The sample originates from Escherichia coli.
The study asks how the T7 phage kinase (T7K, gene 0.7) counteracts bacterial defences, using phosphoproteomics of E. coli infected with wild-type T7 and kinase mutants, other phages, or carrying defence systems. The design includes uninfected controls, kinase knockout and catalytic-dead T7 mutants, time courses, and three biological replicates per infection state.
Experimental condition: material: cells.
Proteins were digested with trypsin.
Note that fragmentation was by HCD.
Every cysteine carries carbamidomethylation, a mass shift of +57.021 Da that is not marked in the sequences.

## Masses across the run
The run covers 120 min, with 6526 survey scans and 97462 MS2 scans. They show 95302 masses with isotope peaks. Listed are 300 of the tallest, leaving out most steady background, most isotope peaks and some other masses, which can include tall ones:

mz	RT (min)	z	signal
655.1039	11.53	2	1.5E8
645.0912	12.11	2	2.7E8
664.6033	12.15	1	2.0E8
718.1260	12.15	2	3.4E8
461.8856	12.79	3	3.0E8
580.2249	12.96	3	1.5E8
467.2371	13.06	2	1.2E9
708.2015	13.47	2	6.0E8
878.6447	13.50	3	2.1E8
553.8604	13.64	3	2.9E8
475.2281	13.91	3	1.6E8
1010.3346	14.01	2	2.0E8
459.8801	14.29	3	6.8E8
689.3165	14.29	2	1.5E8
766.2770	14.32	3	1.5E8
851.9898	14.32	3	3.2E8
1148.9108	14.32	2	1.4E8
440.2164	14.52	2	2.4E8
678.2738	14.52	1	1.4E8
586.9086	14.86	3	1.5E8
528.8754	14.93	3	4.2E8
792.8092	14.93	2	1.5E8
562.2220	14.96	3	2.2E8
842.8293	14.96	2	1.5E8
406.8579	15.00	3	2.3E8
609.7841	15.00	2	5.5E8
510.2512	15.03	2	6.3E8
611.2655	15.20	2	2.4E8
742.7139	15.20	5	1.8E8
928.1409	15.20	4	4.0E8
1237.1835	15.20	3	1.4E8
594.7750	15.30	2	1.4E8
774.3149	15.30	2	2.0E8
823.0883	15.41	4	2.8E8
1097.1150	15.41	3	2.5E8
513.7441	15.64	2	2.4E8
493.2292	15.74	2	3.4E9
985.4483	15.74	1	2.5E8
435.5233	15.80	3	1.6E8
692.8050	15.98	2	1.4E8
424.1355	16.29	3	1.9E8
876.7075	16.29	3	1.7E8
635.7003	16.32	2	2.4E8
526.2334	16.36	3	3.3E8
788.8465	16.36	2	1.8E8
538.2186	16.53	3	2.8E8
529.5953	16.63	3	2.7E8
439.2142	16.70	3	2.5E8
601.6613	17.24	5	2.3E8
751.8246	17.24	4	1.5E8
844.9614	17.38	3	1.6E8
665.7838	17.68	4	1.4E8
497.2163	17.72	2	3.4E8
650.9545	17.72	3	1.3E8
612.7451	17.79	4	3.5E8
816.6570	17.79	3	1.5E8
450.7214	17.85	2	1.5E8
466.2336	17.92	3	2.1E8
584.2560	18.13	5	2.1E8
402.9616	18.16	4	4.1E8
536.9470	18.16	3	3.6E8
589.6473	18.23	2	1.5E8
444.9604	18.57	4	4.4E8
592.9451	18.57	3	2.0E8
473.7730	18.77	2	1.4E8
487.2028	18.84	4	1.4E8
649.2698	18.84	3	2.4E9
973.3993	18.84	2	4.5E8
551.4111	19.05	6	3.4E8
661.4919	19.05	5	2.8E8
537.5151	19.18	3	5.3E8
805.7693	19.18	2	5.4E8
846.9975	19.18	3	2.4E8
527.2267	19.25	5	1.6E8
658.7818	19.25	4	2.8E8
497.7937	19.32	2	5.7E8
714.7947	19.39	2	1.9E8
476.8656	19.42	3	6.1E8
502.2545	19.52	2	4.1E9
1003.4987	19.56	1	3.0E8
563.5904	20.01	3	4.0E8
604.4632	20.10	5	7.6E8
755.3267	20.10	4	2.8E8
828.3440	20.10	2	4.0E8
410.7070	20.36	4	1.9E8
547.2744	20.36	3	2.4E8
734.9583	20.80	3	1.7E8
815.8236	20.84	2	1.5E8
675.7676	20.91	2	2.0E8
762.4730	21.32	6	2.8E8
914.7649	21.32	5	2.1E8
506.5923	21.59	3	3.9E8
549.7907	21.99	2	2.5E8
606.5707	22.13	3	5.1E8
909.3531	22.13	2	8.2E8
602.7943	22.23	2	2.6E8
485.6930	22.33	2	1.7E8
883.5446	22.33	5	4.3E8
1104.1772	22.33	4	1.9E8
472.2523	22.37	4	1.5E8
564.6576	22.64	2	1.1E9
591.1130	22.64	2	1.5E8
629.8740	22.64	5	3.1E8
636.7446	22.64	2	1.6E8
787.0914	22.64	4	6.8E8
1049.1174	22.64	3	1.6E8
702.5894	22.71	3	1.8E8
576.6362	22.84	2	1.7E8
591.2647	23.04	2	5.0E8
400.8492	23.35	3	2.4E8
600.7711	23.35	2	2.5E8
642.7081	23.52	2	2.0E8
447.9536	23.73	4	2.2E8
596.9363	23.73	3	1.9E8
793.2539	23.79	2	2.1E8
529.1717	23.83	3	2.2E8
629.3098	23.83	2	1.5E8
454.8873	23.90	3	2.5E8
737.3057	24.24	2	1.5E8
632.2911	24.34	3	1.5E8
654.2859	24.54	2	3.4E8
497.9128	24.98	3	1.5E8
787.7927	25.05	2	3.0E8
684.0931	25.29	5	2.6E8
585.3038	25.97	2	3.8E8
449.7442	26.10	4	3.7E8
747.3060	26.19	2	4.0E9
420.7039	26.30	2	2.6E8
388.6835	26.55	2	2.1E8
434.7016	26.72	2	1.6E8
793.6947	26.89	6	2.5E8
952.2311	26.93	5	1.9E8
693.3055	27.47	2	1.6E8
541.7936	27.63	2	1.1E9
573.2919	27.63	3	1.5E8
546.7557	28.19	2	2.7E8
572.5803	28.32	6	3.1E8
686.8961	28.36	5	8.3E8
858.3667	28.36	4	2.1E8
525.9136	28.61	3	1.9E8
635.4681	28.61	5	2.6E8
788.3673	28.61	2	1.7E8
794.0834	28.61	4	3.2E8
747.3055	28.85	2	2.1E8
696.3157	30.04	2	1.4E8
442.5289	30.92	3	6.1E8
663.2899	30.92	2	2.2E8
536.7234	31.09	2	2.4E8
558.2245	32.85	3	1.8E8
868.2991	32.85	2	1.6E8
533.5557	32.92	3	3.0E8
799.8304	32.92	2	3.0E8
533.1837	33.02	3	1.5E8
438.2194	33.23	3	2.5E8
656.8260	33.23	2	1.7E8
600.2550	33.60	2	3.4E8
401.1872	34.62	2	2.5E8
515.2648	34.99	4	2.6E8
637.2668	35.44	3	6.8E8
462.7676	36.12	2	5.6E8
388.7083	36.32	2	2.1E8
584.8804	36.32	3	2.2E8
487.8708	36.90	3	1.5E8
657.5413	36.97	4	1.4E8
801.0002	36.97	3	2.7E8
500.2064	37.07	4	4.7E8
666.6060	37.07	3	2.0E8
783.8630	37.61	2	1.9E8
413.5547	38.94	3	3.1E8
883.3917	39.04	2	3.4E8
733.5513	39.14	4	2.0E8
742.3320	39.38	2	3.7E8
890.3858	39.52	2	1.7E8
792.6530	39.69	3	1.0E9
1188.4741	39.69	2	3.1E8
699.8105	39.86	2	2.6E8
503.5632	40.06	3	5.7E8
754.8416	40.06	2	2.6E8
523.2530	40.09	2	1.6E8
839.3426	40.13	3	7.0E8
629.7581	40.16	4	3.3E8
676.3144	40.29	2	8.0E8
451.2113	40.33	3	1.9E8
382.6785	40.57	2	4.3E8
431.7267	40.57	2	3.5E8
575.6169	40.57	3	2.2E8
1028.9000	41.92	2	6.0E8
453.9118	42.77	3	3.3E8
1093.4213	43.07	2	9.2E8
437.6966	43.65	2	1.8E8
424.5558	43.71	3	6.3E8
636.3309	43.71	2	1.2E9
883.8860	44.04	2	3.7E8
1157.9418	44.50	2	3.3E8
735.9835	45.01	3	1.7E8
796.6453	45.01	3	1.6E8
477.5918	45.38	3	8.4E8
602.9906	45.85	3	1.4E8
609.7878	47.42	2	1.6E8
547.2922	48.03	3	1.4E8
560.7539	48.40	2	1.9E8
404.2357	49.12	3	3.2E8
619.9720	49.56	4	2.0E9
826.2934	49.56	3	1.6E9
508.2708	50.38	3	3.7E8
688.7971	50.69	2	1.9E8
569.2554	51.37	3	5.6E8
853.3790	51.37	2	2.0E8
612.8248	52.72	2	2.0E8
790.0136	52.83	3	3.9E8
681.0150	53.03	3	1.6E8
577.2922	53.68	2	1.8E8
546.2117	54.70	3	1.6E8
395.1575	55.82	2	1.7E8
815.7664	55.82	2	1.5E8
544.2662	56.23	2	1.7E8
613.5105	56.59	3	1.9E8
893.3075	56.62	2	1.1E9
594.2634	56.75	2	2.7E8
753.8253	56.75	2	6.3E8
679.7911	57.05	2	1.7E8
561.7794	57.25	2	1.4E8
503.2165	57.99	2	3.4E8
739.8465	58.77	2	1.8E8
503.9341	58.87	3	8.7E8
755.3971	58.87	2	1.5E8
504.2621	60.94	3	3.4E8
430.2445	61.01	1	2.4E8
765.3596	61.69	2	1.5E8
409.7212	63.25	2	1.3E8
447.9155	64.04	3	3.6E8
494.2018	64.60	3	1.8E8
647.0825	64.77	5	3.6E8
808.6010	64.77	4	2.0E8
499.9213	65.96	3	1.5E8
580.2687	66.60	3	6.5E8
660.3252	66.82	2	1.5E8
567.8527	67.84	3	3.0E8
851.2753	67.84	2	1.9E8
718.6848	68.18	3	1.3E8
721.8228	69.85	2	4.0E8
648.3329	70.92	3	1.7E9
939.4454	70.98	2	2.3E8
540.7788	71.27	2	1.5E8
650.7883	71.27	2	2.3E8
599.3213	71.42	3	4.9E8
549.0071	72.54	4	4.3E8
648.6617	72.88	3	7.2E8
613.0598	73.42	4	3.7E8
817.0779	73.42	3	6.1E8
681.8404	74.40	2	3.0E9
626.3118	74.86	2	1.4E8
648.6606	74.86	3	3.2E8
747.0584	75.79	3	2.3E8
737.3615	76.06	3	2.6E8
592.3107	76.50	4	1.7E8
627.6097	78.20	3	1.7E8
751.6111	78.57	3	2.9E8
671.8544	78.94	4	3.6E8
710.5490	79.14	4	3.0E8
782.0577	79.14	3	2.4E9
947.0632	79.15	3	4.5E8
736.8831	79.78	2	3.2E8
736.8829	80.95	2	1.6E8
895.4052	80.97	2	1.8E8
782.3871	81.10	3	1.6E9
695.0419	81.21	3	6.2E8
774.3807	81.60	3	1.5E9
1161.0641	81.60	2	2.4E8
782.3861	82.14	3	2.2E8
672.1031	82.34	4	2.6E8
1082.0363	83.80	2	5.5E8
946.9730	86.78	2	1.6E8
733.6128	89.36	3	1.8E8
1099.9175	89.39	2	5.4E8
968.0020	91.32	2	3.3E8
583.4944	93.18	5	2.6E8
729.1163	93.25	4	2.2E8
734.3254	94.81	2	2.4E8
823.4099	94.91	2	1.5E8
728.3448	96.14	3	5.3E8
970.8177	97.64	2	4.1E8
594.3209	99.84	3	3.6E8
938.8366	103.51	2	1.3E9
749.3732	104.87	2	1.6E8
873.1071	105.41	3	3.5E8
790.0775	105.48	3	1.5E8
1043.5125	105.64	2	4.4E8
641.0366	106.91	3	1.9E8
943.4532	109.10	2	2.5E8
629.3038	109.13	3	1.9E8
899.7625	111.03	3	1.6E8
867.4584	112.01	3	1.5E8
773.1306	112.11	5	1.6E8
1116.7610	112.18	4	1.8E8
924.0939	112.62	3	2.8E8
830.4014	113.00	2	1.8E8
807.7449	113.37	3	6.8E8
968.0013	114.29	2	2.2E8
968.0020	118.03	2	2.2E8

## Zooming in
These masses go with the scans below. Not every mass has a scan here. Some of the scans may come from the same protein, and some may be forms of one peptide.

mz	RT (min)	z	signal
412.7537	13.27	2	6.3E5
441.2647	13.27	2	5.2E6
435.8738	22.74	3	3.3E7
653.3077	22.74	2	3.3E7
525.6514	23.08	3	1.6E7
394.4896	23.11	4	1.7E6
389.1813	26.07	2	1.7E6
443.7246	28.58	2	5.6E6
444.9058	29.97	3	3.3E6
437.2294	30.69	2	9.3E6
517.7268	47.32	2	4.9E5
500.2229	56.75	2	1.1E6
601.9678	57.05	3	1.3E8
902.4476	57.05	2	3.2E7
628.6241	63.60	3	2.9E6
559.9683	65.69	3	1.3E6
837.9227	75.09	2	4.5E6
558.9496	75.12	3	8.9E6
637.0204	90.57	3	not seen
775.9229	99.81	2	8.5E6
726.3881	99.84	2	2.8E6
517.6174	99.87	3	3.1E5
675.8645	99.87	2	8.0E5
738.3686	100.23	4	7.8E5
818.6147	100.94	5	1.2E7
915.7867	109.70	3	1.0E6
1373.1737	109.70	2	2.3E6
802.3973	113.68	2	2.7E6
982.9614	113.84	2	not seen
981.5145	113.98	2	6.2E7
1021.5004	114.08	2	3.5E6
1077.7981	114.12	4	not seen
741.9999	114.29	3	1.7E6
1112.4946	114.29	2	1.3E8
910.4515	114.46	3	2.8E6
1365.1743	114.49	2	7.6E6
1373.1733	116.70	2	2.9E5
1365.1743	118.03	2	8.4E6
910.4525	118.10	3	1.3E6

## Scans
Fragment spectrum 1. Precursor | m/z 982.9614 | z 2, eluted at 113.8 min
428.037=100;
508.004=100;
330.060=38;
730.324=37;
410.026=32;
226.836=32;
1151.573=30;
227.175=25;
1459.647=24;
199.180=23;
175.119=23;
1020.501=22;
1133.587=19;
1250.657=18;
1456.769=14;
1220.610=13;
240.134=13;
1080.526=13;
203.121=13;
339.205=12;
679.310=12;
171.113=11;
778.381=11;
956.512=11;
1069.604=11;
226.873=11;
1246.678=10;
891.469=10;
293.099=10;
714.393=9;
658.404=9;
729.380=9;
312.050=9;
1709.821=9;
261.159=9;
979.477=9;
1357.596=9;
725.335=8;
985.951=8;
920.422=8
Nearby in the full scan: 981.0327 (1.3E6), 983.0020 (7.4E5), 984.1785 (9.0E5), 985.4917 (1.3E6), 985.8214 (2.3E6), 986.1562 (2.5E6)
Interpreted peaks: y1 (175.119); a2 (203.121); y5 (679.310); y6 (778.381); y7 (891.469); y8-CH4SO (956.512); y8 (1020.501); y9 (1133.587); y10 (1246.678)
What it could be:
1. MVDDEELLELVEM(ox)EVR	0.90

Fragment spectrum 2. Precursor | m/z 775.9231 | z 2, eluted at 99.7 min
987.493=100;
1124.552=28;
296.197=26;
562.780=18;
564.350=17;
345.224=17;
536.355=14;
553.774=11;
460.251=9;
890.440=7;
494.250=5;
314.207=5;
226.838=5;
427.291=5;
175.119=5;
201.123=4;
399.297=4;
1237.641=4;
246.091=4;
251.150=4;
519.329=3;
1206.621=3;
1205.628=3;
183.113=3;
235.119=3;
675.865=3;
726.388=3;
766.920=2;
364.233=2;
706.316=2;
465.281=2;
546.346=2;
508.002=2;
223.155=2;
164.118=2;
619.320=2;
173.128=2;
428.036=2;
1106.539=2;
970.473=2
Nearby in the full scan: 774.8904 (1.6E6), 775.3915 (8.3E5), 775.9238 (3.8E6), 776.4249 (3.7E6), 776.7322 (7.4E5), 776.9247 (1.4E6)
Interpreted peaks: a2 (173.128); y1 (175.119); b2-H2O (183.113); b2 (201.123); internal IH-CO (223.155); internal HP (235.119); internal IH (251.150); b3-H2O (296.197); b3 (314.207); y3 (345.224); internal LIH (364.233); a4 (399.297); b4 (427.291); y4 (460.251); internal TLIH (465.281); y9++ (494.250); a5 (536.355); y10-H2O++ (553.774); y10++ (562.780); b5 (564.350); y11++ (619.320); y12++ (675.865); y6 (706.316); y13++ (726.388); precursor-H2O++ (766.920); y8 (890.440); y9-NH3 (970.473); y9 (987.493); y10-H2O (1106.539); y10 (1124.552); b11 (1206.621); y11 (1237.641)
What it could be:
1. VTLIHPIAMDDGLR	0.99

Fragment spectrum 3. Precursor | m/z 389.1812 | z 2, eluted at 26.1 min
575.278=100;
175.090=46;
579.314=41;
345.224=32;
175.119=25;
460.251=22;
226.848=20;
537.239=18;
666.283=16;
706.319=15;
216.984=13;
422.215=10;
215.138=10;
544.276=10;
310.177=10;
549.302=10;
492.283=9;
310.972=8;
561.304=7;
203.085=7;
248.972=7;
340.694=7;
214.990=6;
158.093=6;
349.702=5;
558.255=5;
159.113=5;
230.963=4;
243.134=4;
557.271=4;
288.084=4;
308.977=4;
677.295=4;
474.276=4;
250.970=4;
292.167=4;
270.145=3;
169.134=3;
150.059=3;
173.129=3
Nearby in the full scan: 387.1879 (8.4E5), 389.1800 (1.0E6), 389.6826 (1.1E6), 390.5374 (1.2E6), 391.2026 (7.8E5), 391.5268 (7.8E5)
Relative to scan 2, the neutral mass is about 773.48 Da lighter. Recurring here: that scan's y1, y3, y4 and y6.
Interpreted peaks: y1-NH3 (158.093); a2 (175.090); y1 (175.119); b2 (203.085); internal DDG (288.084); y3 (345.224); y4 (460.251); y5-H2O (557.271); y5-NH3 (558.255); y5 (575.278); y6 (706.319)
What it could be:
1. AMDDGLR	0.99

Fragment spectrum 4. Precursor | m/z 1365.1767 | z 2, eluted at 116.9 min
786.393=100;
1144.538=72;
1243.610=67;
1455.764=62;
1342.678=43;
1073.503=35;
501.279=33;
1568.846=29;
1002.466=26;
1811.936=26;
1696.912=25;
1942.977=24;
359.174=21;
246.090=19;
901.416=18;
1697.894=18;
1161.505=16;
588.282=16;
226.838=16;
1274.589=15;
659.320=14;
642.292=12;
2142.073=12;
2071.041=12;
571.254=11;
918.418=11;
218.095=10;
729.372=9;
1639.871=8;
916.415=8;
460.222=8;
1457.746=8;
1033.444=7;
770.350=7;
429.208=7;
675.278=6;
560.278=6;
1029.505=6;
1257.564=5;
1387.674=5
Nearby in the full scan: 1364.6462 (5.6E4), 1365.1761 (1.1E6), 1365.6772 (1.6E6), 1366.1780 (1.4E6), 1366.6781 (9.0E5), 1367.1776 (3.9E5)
Interpreted peaks: a2 (218.095); b2 (246.090); b3 (359.174); b4 (460.222); y4 (501.279); b6-NH3 (571.254); b6 (588.282); b7-NH3 (642.292); b7 (659.320); y6 (729.372); b8-NH3 (770.350); y7 (786.393); y8 (901.416); b9 (918.418); y9 (1002.466); b10 (1033.444); y10 (1073.503); y11 (1144.538); b12 (1161.505); y12 (1243.610); b13-NH3 (1257.564); b13 (1274.589); y13 (1342.678); b14 (1387.674); y14 (1455.764); y15 (1568.846); y16 (1639.871); y17 (1696.912); y18 (1811.936); y19 (1942.977); y20 (2071.041); y21 (2142.073)
What it could be:
1. NMITGAAQMDGAILVVAATDGPMPQTR	0.99

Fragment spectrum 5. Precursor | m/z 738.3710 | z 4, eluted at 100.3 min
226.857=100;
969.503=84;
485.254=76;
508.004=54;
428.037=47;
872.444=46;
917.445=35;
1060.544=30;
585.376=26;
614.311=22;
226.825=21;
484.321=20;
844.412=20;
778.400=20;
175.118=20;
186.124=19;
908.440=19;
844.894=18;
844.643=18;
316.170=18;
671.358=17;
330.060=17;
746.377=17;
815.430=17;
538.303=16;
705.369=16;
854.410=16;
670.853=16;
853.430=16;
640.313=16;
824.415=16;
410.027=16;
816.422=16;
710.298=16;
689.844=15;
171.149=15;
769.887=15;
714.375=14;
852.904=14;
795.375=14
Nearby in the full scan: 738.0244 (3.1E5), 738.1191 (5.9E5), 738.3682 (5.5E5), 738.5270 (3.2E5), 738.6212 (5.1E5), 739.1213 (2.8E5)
Interpreted peaks: y1 (175.118); y4 (484.321); y9++ (485.254); y5 (585.376); b11++ (671.358); b13-H2O++ (769.887); y7 (815.430); y15-H2O++ (852.904); y8 (872.444); y9 (969.503)
What it could be:
1. ELVEMEVRELLSQYDFPGDDTPIVR	0.90

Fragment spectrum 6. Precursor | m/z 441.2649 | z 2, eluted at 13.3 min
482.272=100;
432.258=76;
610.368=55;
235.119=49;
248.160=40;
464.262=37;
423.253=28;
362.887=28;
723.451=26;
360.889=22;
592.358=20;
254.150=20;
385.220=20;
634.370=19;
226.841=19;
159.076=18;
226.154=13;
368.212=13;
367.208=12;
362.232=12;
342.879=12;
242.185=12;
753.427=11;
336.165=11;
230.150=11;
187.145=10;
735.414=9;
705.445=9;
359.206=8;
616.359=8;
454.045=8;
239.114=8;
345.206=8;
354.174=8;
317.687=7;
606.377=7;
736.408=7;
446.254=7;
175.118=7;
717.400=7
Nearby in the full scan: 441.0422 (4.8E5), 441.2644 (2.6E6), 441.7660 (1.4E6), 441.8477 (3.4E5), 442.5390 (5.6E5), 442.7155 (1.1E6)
Interpreted peaks: b2 (159.076); internal KP (226.154); y2-H2O (230.150); internal PH (235.119); internal HT (239.114); internal IK (242.185); y2 (248.160); b3-H2O (254.150); b6++ (317.687); internal PHT (336.165); b7-H2O++ (359.206); y6++ (362.232); y3-H2O (367.208); b7++ (368.212); y3 (385.220); precursor-H2O++ (432.258); y4-H2O (464.262); y4 (482.272); y5-H2O (592.358); y5 (610.368); b6-H2O (616.359); b6 (634.370); y6-H2O (705.445); b7-H2O (717.400); y6 (723.451); b7 (735.414)
What it could be:
1. GTIKPHTK	0.99

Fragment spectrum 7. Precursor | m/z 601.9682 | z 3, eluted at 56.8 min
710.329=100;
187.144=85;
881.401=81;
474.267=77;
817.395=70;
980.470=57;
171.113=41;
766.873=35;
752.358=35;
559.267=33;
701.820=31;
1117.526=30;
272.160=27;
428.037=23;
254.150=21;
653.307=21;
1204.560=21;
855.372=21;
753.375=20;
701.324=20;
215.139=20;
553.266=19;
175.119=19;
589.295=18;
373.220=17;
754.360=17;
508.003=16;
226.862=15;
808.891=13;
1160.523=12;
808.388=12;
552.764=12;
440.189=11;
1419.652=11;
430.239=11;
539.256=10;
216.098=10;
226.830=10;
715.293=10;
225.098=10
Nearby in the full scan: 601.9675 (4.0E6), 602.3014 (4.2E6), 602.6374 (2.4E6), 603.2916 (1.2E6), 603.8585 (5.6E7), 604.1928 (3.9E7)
Interpreted peaks: b2 (171.113); y1 (175.119); internal IT-CO (187.144); internal IT (215.139); internal NT (216.098); internal SH (225.098); b3-H2O (254.150); b3 (272.160); y3 (373.220); internal NTSH (440.189); y4 (474.267); y9++ (559.267); y5 (589.295); y11++ (653.307); y12-H2O++ (701.324); y12-NH3++ (701.820); y12++ (710.329); y6 (752.358); y13++ (766.873); y14-H2O++ (808.388); y14-H2O++ M+1 (808.891); y14++ (817.395); y7 (881.401); y8 (980.470); y9 (1117.526); y10 (1204.560); y12 (1419.652)
What it could be:
1. GITINTSHVEYDTPTR	0.99

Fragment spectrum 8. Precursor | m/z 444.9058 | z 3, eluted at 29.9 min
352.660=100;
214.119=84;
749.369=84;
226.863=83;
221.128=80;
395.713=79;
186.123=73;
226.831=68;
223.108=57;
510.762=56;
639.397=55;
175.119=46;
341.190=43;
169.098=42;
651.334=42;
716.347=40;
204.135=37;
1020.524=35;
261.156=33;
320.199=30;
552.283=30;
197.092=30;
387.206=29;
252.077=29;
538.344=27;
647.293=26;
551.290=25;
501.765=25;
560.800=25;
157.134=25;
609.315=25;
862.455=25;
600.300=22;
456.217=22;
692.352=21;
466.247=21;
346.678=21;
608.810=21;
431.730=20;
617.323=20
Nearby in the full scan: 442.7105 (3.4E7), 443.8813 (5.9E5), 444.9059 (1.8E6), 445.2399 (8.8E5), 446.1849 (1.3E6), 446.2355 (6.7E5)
Interpreted peaks: a2 (186.123); b2-NH3 (197.092); y2 (204.135); b2 (214.119); y3 (341.190); y6++ (346.678); y8++ (431.730); y4 (456.217); y10-H2O++ (501.765); y10++ (510.762); y11-H2O++ (551.290); y12-NH3++ (608.810); y12-NH3++ M+1 (609.315); y12++ (617.323); y6 (692.352); y7 (749.369); y8 (862.455); y10 (1020.524)
What it could be:
1. VNVGTIGHVDHGK	0.99

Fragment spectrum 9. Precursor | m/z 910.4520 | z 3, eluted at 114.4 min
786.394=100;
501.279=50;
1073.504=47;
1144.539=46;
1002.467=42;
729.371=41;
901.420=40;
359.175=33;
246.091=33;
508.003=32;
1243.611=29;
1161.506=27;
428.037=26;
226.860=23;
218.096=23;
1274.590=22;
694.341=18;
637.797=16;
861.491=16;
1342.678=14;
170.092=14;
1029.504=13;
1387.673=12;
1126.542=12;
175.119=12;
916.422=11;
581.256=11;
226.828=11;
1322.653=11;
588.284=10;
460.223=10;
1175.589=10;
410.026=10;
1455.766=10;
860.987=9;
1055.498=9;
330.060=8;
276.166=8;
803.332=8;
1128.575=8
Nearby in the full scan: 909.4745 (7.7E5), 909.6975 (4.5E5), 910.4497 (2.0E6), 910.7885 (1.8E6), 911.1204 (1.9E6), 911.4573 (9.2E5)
The same neutral mass as scan 4, in a different charge state, but 3 min earlier. The peaks in common include that scan's y7, y8, y9, y10, y11, y12, y13 and y14.
Interpreted peaks: y1 (175.119); a2 (218.096); b2 (246.091); y2 (276.166); b3 (359.175); b4 (460.223); y4 (501.279); b6 (588.284); y6 (729.371); y7 (786.394); y8 (901.420); y9 (1002.467); y10-H2O (1055.498); y10 (1073.504); y11-H2O (1126.542); y11 (1144.539); b12 (1161.506); y12 (1243.611); b13 (1274.590); y13 (1342.678); b14 (1387.673); y14 (1455.766)
What it could be:
1. NMITGAAQMDGAILVVAATDGPMPQTR	0.99

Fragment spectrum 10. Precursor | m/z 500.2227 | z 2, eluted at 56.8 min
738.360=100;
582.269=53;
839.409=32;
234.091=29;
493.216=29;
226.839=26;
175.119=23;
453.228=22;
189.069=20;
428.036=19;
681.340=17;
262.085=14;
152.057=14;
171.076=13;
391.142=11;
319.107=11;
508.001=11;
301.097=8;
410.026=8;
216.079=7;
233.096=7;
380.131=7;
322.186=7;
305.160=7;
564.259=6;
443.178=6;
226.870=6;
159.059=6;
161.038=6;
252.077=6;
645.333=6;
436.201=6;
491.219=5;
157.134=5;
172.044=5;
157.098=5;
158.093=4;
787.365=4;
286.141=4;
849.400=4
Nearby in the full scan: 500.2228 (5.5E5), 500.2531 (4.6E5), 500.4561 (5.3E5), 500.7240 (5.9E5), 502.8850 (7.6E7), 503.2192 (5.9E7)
Interpreted peaks: internal GV (157.098); y1-NH3 (158.093); y1 (175.119); a2 (234.091); b2 (262.085); internal GVE (286.141); b3-H2O (301.097); y2-NH3 (305.160); b3 (319.107); y2 (322.186); y3-NH3 (436.201); y3 (453.228); precursor-H2O++ (491.219); y4-H2O (564.259); y4 (582.269); y5 (681.340); y6 (738.360); y7 (839.409)
What it could be:
1. CTGVEMFR	0.99

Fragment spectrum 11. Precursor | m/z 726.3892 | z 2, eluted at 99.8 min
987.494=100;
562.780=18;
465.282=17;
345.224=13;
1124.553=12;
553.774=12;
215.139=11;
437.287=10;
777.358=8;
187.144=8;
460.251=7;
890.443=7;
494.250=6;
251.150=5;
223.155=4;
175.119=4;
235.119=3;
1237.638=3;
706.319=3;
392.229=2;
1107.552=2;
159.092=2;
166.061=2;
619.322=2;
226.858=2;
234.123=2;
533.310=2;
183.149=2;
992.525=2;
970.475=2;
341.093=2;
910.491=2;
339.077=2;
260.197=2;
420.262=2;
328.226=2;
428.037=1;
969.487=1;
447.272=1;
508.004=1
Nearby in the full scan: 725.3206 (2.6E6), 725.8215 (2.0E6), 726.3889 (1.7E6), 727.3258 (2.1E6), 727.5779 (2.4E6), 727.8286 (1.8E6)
Compared with scan 2, this peptide measures about 99.07 Da lighter. The two peak together, so the shorter may have broken off the longer in the ion source. The peaks in common include that scan's y6, y8, y9, y9++, y10, y10++, y11 and y11++. Moved by the same mass: scan 2's b3 to 215.139 (b2 here), b4 to 328.226 (b3 here), b5 to 465.282 (b4 here), b11 to 1107.552 (b10 here).
Interpreted peaks: y1 (175.119); a2 (187.144); b2 (215.139); internal IH-CO (223.155); internal HP (235.119); internal IH (251.150); b3 (328.226); y3 (345.224); a4 (437.287); b4-H2O (447.272); y4 (460.251); b4 (465.282); y9++ (494.250); y10-H2O++ (553.774); y10++ (562.780); y11++ (619.322); y6 (706.319); y7 (777.358); y8 (890.443); y9-H2O (969.487); y9-NH3 (970.475); y9 (987.494); b9 (992.525); b10 (1107.552); y10 (1124.553); y11 (1237.638)
What it could be:
1. TLIHPIAMDDGLR	0.99

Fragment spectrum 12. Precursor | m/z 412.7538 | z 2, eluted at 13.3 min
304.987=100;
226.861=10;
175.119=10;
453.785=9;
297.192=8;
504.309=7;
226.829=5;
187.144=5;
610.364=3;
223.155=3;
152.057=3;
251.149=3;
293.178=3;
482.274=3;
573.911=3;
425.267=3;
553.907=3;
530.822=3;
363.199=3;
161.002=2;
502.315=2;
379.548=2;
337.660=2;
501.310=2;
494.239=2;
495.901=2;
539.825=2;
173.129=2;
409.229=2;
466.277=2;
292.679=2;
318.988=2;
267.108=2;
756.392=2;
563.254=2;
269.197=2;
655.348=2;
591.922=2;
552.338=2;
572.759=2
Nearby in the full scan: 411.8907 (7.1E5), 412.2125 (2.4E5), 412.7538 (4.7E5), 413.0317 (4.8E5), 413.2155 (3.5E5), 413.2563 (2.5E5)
Interpreted peaks: a2 (187.144); y4 (482.274); y5 (610.364)
What it could be:
1. TIKPHTK	0.45

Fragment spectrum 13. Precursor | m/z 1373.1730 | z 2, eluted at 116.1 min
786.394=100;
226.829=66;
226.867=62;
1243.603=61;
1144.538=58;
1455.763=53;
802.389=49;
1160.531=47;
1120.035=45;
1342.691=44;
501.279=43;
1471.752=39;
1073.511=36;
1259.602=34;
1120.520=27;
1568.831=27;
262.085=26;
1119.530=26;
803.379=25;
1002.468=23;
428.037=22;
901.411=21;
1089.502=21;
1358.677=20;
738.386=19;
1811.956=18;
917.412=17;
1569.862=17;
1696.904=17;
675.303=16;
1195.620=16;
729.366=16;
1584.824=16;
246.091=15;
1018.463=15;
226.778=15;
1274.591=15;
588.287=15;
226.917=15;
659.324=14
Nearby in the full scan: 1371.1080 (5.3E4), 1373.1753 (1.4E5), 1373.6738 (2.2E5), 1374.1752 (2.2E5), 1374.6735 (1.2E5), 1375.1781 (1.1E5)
Against scan 4, the neutral mass is about 15.99 Da heavier. Recurring here: that scan's y10, y11, y12, y13, y14, y15, y17 and y18.
Interpreted peaks: b2 (246.091); y4 (501.279); b6 (588.287); b7 (659.324); y6 (729.366); y7 (786.394); y8 (901.411); y9 (1002.468); y10 (1073.511); y11 (1144.538); y12 (1243.603); y13 (1342.691); y14 (1455.763); y15 (1568.831); y17 (1696.904); y18 (1811.956)
What it could be:
1. NMITGAAQM(ox)DGAILVVAATDGPMPQTR	0.75
2. NM(ox)ITGAAQMDGAILVVAATDGPMPQTR	0.25

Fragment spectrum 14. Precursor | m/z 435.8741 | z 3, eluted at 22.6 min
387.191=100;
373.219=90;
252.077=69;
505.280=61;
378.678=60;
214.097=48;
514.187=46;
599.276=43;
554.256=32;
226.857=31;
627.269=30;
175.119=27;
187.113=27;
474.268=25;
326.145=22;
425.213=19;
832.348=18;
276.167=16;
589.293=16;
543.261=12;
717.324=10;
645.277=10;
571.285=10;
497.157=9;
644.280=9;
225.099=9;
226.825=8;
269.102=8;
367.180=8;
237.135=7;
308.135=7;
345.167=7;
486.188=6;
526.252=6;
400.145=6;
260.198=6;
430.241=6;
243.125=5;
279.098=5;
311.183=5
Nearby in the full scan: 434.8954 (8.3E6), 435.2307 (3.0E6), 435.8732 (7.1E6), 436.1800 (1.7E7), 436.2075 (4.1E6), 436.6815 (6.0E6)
Relative to scan 7, this peptide measures about 498.28 Da lighter. Shared peaks include that scan's y1, y3, y4 and y5.
Interpreted peaks: y1 (175.119); y3++ (187.113); y2 (276.167); b3-H2O (308.135); b3 (326.145); y3 (373.219); b4 (425.213); y4 (474.268); b5 (554.256); y5-H2O (571.285); y5 (589.293); b6 (717.324); b7 (832.348)
What it could be:
1. TSHVEYDTPTR	0.99

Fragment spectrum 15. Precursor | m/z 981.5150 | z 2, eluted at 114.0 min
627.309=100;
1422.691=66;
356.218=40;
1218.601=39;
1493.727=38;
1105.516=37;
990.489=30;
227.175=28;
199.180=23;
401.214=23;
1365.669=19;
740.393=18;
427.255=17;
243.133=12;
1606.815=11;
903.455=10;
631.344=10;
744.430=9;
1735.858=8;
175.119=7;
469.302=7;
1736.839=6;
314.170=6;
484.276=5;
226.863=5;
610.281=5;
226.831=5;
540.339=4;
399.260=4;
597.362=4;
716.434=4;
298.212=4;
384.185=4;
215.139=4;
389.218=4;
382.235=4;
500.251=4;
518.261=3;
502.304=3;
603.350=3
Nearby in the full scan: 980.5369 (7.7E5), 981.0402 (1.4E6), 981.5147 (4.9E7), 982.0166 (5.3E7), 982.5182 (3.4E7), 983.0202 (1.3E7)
Interpreted peaks: y1 (175.119); a2 (199.180); internal LE-CO (215.139); b2 (227.175); internal LE (243.133); internal ELA (314.170); b3 (356.218); y3-NH3 (384.185); internal LAGF (389.218); y3 (401.214); internal LELA (427.255); b4 (469.302); b5 (540.339); b6 (597.362); y5-NH3 (610.281); y5 (627.309); a7 (716.434); y6 (740.393); b7 (744.430); y7 (903.455); y8 (990.489); y9 (1105.516); y10 (1218.601); y11 (1365.669); y12 (1422.691); y13 (1493.727); y14 (1606.815); y15 (1735.858)
What it could be:
1. ILELAGFLDSYIPEPER	0.99

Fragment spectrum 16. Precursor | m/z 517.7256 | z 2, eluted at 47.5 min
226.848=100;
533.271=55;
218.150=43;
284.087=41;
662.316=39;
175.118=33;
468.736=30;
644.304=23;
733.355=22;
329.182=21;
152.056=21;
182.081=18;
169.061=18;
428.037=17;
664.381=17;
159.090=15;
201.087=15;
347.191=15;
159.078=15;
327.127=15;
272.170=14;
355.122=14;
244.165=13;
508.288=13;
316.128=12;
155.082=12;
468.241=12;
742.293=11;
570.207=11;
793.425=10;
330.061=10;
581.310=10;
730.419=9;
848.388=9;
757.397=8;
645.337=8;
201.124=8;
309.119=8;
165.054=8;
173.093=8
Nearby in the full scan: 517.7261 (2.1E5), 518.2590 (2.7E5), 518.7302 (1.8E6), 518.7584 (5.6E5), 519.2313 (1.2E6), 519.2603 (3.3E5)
Interpreted peaks: a2 (159.078); immonium W (159.090); b2-H2O (169.061); internal AE-CO (173.093); internal AE (201.087); y2-NH3 (201.124); y2 (218.150); b3-H2O (284.087); internal EW (316.128); y3-H2O (329.182); y3 (347.191); b4-H2O (355.122); y4 (533.271); y5-H2O (644.304); y5 (662.316); y6 (733.355); y7 (848.388)
What it could be:
1. EGDAEWEAK	0.99

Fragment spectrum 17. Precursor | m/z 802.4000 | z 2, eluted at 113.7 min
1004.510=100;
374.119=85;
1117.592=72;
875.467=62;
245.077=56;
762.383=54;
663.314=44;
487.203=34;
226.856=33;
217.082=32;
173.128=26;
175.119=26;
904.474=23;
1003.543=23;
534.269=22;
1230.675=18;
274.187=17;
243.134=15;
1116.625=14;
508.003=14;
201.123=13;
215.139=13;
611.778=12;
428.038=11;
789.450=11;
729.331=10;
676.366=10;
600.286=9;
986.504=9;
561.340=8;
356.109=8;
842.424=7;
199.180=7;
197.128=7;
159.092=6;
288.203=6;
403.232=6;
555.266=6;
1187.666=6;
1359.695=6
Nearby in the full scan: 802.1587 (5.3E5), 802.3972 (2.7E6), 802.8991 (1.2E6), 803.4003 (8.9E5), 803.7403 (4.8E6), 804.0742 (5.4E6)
Interpreted peaks: y1 (175.119); internal EL-CO (215.139); a2 (217.082); internal EL (243.134); b2 (245.077); y2 (274.187); b3-H2O (356.109); b3 (374.119); y3 (403.232); b4 (487.203); y4 (534.269); b5 (600.286); y5 (663.314); b6 (729.331); y6 (762.383); y7 (875.467); y8-H2O (986.504); y8 (1004.510); y9 (1117.592); y10 (1230.675)
What it could be:
1. DEELLELVEMEVR	0.99

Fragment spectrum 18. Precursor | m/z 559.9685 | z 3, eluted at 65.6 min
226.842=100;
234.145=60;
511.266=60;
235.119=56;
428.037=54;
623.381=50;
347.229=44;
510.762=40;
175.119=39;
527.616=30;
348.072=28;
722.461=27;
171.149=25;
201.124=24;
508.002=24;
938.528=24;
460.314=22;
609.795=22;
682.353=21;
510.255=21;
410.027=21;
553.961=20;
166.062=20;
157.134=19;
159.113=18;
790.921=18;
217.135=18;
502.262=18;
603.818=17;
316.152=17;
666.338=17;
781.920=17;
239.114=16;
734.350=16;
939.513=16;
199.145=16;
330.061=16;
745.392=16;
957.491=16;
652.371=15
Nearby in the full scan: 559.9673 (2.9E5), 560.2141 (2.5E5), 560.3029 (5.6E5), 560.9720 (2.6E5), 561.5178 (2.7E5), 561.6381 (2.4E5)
Interpreted peaks: y2 (234.145); b2 (235.119); internal SEV (316.152); y3 (347.229); y4 (460.314); y13+++ (527.616); precursor-H2O+++ (553.961); b10++ (609.795); y5 (623.381); b11++ (666.338); y13-H2O++ (781.920); y13++ (790.921); y8 (938.528)
What it could be:
1. PHTKFESEVYILSK	0.99

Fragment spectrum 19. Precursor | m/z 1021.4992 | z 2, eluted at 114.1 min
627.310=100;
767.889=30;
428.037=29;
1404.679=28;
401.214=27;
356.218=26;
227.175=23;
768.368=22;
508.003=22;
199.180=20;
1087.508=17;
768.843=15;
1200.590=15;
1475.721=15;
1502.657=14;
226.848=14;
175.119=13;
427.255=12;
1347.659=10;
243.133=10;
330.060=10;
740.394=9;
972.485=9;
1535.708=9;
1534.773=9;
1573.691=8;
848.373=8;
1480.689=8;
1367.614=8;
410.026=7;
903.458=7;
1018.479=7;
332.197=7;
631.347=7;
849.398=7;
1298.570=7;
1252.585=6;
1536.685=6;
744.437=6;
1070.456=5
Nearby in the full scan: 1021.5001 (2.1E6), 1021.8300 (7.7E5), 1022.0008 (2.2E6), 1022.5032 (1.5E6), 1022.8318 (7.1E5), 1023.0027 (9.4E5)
Compared with scan 15, this peptide measures about 79.97 Da heavier. The peaks in common include scan 15's b2, b3, y1, y3, y5, y6 and y7. Shifted by that mass: that scan's y8 to 1070.456, y10 to 1298.570, y12 to 1502.657, y13 to 1573.691.
Interpreted peaks: y1 (175.119); a2 (199.180); b2 (227.175); internal LE (243.133); b3 (356.218); y3 (401.214); internal LELA (427.255); y5 (627.310); y6 (740.394); y7 (903.458); y8-H3PO4 (972.485); y8 (1070.456); y9-H3PO4 (1087.508); y10-H3PO4 (1200.590); y10 (1298.570); y11-H3PO4 (1347.659); y12-H3PO4 (1404.679); y13-H3PO4 (1475.721); y12 (1502.657); y13 (1573.691)
What it could be:
1. ILELAGFLDS(ph)YIPEPER	0.99
Probable co-eluting peptide: AFIMVLDSFGIGATEDAER/2 at m/z 1021.50, with b3 (332.197); y8 (848.373); y10 (1018.479); y12 (1252.585); y13 (1367.614); y14 (1480.689)

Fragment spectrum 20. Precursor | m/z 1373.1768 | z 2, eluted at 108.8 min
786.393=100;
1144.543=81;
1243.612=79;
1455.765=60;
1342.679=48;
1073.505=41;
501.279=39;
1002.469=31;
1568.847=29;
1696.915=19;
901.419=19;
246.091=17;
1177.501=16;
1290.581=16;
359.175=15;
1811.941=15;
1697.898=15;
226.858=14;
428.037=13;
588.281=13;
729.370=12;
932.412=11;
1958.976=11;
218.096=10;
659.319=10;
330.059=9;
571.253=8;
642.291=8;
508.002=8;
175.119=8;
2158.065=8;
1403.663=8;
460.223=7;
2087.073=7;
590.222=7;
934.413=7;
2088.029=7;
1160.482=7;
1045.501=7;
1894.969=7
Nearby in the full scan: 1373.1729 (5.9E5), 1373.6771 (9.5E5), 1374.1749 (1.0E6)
Against scan 4, this peptide measures about 16.00 Da heavier. The peaks in common include scan 4's y10, y11, y12, y13, y14, y15, y17 and y18. Moved by the same mass: that scan's b9 to 934.413, b12 to 1177.501, b13 to 1290.581, b14 to 1403.663, y19 to 1958.976.
Interpreted peaks: y1 (175.119); a2 (218.096); b2 (246.091); b3 (359.175); b4 (460.223); y4 (501.279); b6-NH3 (571.253); b6 (588.281); b7-NH3 (642.291); b7 (659.319); y6 (729.370); y7 (786.393); y8 (901.419); b9 (934.413); y9 (1002.469); y10 (1073.505); y11 (1144.543); b12-NH3 (1160.482); b12 (1177.501); y12 (1243.612); b13 (1290.581); y13 (1342.679); b14 (1403.663); y14 (1455.765); y15 (1568.847); y17 (1696.915); y18 (1811.941); y19-CH4SO (1894.969); y19 (1958.976); y21 (2158.065)
What it could be:
1. NMITGAAQM(ox)DGAILVVAATDGPMPQTR	0.99

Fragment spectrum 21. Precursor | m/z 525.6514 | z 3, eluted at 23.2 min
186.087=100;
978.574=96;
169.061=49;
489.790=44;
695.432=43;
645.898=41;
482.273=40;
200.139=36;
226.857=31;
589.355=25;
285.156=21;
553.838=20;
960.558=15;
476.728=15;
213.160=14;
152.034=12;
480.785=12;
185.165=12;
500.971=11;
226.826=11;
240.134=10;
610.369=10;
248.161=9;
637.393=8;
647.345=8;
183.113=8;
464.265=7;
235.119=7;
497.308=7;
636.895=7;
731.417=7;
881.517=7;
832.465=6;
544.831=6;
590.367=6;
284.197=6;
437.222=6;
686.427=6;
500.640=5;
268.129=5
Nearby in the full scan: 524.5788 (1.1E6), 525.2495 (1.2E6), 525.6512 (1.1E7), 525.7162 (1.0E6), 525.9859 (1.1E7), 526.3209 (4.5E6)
Against scan 6, the neutral mass is about 693.42 Da heavier. Recurring here: scan 6's y2, y4 and y5.
Interpreted peaks: b2-NH3 (169.061); internal VL-CO (185.165); b2 (186.087); internal AK (200.139); internal VL (213.160); internal PH (235.119); y2 (248.161); b3-NH3 (268.129); internal VLA (284.197); b3 (285.156); y4-H2O (464.265); y9-H2O++ (480.785); y4 (482.273); y9++ (489.790); internal PGTIK (497.308); y10-H2O++ (544.831); y10++ (553.838); y11++ (589.355); y5 (610.369); y12-H2O++ (636.895); y12-H2O++ M+1 (637.393); y12++ (645.898); y13-H2O++ (686.427); y13++ (695.432); y8 (881.517); y9-H2O (960.558); y9 (978.574)
What it could be:
1. GQVLAKPGTIKPHTK	0.99

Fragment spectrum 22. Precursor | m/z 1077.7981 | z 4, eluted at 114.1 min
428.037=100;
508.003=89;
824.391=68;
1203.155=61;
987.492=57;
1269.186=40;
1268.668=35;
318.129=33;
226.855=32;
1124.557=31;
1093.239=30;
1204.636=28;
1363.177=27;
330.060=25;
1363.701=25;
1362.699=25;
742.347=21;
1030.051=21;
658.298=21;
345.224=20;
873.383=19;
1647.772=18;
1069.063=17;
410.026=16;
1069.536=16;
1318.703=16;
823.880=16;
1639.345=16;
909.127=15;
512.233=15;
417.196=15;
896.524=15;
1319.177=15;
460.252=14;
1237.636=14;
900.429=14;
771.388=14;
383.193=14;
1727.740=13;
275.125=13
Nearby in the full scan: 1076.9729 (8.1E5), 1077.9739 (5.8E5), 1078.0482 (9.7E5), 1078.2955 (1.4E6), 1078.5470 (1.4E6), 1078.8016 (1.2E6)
Compared with scan 2, the neutral mass is about 2757.33 Da heavier. Recurring here: scan 2's y3, y4, y9, y10 and y11.
Interpreted peaks: b3 (318.129); y3 (345.224); internal PEGV (383.193); b4 (417.196); y4 (460.252); internal PEGVE (512.233); b7-H2O (658.298); b8-H2O (771.388); b9-H2O (900.429); y9 (987.492); y30+++ (1093.239); y10 (1124.557); y22++ (1203.155); y11 (1237.636); y23++ (1268.668); y30++ (1639.345)
What it could be:
1. TTDVTGTIELPEGVEMVMPGDNIKMVVTLIHPIAMDDGLR	0.90

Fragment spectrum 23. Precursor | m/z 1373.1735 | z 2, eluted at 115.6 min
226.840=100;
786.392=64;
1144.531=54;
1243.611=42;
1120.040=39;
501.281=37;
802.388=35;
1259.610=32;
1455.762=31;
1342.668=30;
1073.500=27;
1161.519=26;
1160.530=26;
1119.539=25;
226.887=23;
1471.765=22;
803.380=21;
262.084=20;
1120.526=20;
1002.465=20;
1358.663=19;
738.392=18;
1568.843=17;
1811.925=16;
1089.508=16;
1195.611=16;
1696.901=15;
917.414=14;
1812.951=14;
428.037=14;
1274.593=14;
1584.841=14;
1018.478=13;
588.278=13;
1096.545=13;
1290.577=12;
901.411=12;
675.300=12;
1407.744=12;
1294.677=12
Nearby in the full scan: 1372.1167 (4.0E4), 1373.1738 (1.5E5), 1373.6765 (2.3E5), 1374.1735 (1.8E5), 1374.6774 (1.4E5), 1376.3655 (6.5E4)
The same precursor as scan 20, but 7 min later. A modification may sit on another residue here, which would move the fragments between the two sites. Recurring here: that scan's y10, y11, y12, y13, y14, y15, y17 and y18.
Interpreted peaks: b2 (262.084); y4 (501.281); b7 (675.300); y7 (786.392); b8 (803.380); y8 (901.411); y9 (1002.465); y10 (1073.500); y11 (1144.531); y12 (1243.611); b13 (1290.577); y13 (1342.668); y14 (1455.762); y15 (1568.843); y17 (1696.901); y18 (1811.925)
What it could be:
1. NM(ox)ITGAAQMDGAILVVAATDGPMPQTR	0.75
2. NMITGAAQM(ox)DGAILVVAATDGPMPQTR	0.20

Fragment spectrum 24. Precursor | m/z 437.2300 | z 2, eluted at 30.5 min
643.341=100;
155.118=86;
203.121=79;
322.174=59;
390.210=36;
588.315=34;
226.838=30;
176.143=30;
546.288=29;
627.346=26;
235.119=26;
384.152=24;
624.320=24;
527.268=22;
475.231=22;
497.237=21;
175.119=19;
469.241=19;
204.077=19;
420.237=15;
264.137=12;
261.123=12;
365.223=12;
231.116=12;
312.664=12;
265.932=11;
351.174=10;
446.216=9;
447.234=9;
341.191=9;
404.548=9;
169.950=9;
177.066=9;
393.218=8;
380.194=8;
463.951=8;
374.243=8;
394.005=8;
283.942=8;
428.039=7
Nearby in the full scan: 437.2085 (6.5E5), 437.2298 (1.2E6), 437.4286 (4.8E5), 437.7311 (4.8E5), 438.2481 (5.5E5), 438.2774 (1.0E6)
Interpreted peaks: a2 (203.121); b2 (231.116); y6++ (322.174); y3 (374.243); internal PGDN (384.152); internal PGDNI (497.237); y5 (546.288); y6 (643.341)
What it could be:
1. VMPGDNIK	0.35

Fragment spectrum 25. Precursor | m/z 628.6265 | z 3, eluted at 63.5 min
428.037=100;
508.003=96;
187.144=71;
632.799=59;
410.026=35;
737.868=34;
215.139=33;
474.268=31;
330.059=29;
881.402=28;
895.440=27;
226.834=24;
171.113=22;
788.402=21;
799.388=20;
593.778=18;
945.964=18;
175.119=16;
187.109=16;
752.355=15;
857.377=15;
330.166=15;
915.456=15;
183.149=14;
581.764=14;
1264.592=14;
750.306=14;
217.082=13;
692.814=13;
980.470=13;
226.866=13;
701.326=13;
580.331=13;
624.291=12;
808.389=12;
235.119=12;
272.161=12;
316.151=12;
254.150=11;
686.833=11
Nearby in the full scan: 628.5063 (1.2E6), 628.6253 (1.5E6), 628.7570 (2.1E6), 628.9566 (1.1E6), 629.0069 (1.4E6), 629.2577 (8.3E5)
Compared with scan 7, the neutral mass is about 79.97 Da heavier. Recurring here: that scan's b2, b3, y1, y4, y6, y7 and y8. Moved by the same mass, divided by the ion's charge: that scan's y12++ to 750.306, y14++ to 857.377.
Interpreted peaks: b2 (171.113); y1 (175.119); b3-H2O (254.150); b3 (272.161); y4 (474.268); y10-H3PO4++ (593.778); y12-H3PO4++ (701.326); y12++ (750.306); y6 (752.355); y14-H3PO4++ (808.389); y14++ (857.377); y7 (881.402); y8 (980.470)
What it could be:
1. GITINTS(ph)HVEYDTPTR	0.95
2. GITINT(ph)SHVEYDTPTR	0.05

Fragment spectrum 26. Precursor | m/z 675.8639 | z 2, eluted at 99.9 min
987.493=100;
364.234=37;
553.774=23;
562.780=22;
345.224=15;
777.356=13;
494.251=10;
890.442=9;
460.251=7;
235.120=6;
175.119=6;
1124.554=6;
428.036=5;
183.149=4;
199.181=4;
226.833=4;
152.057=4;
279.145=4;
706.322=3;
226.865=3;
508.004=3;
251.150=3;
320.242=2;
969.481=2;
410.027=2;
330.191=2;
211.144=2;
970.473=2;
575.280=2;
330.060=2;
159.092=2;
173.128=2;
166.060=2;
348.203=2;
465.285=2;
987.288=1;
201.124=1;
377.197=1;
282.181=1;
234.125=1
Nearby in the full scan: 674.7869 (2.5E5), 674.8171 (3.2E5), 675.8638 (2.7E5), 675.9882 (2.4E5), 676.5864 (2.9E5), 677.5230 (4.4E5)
Relative to scan 11, the neutral mass is about 101.05 Da lighter. The two peak together, so the shorter may have broken off the longer in the ion source. Shared peaks include that scan's y4, y6, y7, y8, y9, y9++, y10 and y10++. Shifted by that mass: that scan's b4 to 364.234 (b3 here).
Interpreted peaks: y1 (175.119); internal PI-CO (183.149); a2 (199.181); internal PI (211.144); internal HP (235.120); internal IH (251.150); internal PIA (282.181); y3 (345.224); internal IHP (348.203); b3 (364.234); y4 (460.251); y9++ (494.251); y10-H2O++ (553.774); y10++ (562.780); y5 (575.280); y6 (706.322); y7 (777.356); y8 (890.442); y9-H2O (969.481); y9-NH3 (970.473); y9 (987.493); y10 (1124.554)
What it could be:
1. LIHPIAMDDGLR	0.99

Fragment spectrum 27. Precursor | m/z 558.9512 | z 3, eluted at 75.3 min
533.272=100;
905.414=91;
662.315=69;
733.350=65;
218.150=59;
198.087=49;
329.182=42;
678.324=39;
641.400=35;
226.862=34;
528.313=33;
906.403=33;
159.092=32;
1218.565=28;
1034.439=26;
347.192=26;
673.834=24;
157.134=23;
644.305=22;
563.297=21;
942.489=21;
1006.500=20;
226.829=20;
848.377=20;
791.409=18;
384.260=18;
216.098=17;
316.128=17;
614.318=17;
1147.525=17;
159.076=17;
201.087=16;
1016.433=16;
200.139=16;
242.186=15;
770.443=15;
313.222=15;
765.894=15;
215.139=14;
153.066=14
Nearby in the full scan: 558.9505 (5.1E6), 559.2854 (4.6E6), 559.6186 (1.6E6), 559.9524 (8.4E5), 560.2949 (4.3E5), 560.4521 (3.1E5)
Relative to scan 16, this peptide measures about 640.40 Da heavier. Recurring here: that scan's y2, y3, y4, y5, y6 and y7.
Interpreted peaks: internal SA (159.076); immonium W (159.092); b3-H2O (198.087); y2-H2O (200.139); internal AE (201.087); b3 (216.098); y2 (218.150); internal LK (242.186); internal ALK (313.222); internal EW (316.128); b4 (329.182); y3 (347.192); internal ALKA (384.260); b6 (528.313); y4 (533.272); b7 (641.400); y5-H2O (644.305); y5 (662.315); y12++ (673.834); y6 (733.350); y14++ (765.894); b8 (770.443); y7 (848.377); b10 (942.489); y9-H2O (1016.433); y9 (1034.439); y10 (1147.525); y11 (1218.565)
What it could be:
1. GSALKALEGDAEWEAK	0.99

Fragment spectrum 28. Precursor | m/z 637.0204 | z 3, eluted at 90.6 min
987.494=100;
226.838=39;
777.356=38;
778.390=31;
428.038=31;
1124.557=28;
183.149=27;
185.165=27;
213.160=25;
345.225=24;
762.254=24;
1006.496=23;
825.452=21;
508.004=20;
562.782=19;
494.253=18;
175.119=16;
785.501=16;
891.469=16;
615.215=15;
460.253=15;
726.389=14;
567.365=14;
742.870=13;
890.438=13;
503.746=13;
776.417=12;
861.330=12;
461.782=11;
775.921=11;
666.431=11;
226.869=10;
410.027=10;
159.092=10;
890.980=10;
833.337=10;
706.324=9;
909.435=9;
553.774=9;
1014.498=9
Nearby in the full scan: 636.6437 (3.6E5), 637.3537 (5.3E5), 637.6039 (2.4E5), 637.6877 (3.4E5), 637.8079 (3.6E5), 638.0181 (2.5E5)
Compared with scan 2, the neutral mass is about 358.21 Da heavier. Recurring here: that scan's y4, y6, y8, y9, y9++, y10, y10++ and y13++. Shifted by that mass: scan 2's b4 to 785.501 (b7 here).
Interpreted peaks: y1 (175.119); y3 (345.225); y4 (460.253); b8++ (461.782); y9++ (494.253); y10-H2O++ (553.774); y10++ (562.782); y6 (706.324); y13++ (726.389); y14++ (775.921); y14++ M+1 (776.417); y7 (777.356); b7 (785.501); y15++ (825.452); y8 (890.438); y16++ (890.980); y9 (987.494); y10 (1124.557)
What it could be:
1. KMVVTLIHPIAMDDGLR	0.99

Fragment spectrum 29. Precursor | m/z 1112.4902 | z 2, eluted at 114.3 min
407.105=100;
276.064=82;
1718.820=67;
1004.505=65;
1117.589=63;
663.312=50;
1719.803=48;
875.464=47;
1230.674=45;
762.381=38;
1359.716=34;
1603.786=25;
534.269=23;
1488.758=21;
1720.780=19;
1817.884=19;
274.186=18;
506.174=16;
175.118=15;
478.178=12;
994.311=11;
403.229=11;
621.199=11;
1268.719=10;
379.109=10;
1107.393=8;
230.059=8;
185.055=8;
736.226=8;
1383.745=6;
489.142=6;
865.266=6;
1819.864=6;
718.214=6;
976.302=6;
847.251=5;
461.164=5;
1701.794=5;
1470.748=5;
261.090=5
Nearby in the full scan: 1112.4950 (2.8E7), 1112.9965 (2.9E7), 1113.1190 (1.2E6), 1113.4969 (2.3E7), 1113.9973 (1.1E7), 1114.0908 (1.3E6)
Against scan 17, this peptide measures about 620.18 Da heavier. Recurring here: that scan's y3, y4, y5, y6, y7, y8, y9 and y10. Shifted by that mass: scan 17's b2 to 865.266 (b7 here), b3 to 994.311 (b8 here), b4 to 1107.393 (b9 here).
Interpreted peaks: y1 (175.118); internal EM (261.090); y2 (274.186); b2 (276.064); a3 (379.109); y3 (403.229); b3 (407.105); a4 (478.178); internal DDEE (489.142); b4 (506.174); y4 (534.269); b5 (621.199); y5 (663.312); b6-H2O (718.214); b6 (736.226); y6 (762.381); b7-H2O (847.251); b7 (865.266); y7 (875.464); b8-H2O (976.302); b8 (994.311); y8 (1004.505); b9 (1107.393); y9 (1117.589); y10 (1230.674); y11 (1359.716); y12-H2O (1470.748); y12 (1488.758); y13 (1603.786); y14-NH3 (1701.794); y14 (1718.820); y15 (1817.884)
What it could be:
1. CDMVDDEELLELVEMEVR	0.99

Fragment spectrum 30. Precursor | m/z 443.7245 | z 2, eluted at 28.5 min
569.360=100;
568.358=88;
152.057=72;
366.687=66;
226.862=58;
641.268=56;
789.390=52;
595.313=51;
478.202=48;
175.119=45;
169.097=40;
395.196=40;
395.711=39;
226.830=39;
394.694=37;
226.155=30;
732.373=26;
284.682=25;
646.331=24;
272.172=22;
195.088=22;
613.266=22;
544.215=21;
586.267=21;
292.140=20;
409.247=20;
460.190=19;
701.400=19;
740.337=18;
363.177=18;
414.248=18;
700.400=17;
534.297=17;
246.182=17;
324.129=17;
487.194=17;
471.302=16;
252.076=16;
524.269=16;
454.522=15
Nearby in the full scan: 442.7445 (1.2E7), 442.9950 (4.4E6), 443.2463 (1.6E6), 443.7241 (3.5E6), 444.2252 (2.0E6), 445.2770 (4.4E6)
Interpreted peaks: y2 (246.182); b3 (292.140); internal HAD (324.129); b4 (363.177); y6++ (366.687); y7++ (395.196); y3 (409.247); b5-H2O (460.190); b5 (478.202); internal HADY (487.194); y4 (524.269); y5 (595.313); b6 (641.268); y6 (732.373); b7 (740.337); y7 (789.390)
What it could be:
1. PGHADYVK	0.99

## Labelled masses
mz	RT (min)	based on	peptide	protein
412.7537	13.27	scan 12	TIKPHTK (only a guess)	tufA, if the peptide is right
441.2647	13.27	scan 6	GTIKPHTK	tufA
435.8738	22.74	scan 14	TSHVEYDTPTR	tufA
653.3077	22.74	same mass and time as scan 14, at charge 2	TSHVEYDTPTR	tufA
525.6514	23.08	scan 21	GQVLAKPGTIKPHTK	tufA
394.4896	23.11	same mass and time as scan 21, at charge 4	GQVLAKPGTIKPHTK	tufA
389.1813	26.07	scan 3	AMDDGLR	tufA
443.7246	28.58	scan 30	PGHADYVK	tufA
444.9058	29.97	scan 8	VNVGTIGHVDHGK	tufA
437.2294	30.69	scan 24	VMPGDNIK (only a guess)	tufA, if the peptide is right
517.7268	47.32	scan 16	EGDAEWEAK	tufA
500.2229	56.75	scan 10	CTGVEMFR	tufA
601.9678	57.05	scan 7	GITINTSHVEYDTPTR	tufA
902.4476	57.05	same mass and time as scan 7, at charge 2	GITINTSHVEYDTPTR	tufA
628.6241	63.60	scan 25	GITINTS(ph)HVEYDTPTR (site uncertain)	tufA
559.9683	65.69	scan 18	PHTKFESEVYILSK	tufA
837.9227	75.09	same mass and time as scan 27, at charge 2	GSALKALEGDAEWEAK	tufA
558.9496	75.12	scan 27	GSALKALEGDAEWEAK	tufA
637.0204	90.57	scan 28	KMVVTLIHPIAMDDGLR	tufA
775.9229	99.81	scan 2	VTLIHPIAMDDGLR	tufA
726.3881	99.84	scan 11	TLIHPIAMDDGLR	tufA
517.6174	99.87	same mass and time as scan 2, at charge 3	VTLIHPIAMDDGLR	tufA
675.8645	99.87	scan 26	LIHPIAMDDGLR	tufA
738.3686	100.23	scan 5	ELVEMEVRELLSQYDFPGDDTPIVR	tufA
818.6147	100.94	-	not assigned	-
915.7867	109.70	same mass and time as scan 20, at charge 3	NMITGAAQM(ox)DGAILVVAATDGPMPQTR	tufA
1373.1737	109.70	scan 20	NMITGAAQM(ox)DGAILVVAATDGPMPQTR	tufA
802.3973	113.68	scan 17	DEELLELVEMEVR	tufA
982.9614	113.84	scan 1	MVDDEELLELVEM(ox)EVR	tufA
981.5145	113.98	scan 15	ILELAGFLDSYIPEPER	tufA
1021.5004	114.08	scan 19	ILELAGFLDS(ph)YIPEPER	tufA
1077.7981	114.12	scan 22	TTDVTGTIELPEGVEMVMPGDNIKMVVTLIHPIAMDDGLR	tufA
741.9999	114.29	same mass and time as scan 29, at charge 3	CDMVDDEELLELVEMEVR	tufA
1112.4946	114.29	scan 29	CDMVDDEELLELVEMEVR	tufA
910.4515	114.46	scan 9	NMITGAAQMDGAILVVAATDGPMPQTR	tufA
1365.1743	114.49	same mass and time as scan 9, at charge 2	NMITGAAQMDGAILVVAATDGPMPQTR	tufA
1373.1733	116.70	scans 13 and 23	NM(ox)ITGAAQMDGAILVVAATDGPMPQTR (site uncertain)	tufA
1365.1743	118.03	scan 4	NMITGAAQMDGAILVVAATDGPMPQTR	tufA
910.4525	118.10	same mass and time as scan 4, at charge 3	NMITGAAQMDGAILVVAATDGPMPQTR	tufA

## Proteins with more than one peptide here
- Scans 1, 2, 3, 4, 5, 6, 7, 8, 9, 10, 11, 13, 14, 15, 16, 17, 18, 19, 20, 21, 22, 23, 25, 26, 27, 28, 29 and 30: 22 peptides of Elongation factor Tu (tufA, P0A6N3). These scans cover residues 13-25, 60-75, 83-117, 138-205, 256-263, 290-314 and 335-374 of its 394 residues. Scans 12 and 24 may belong here too.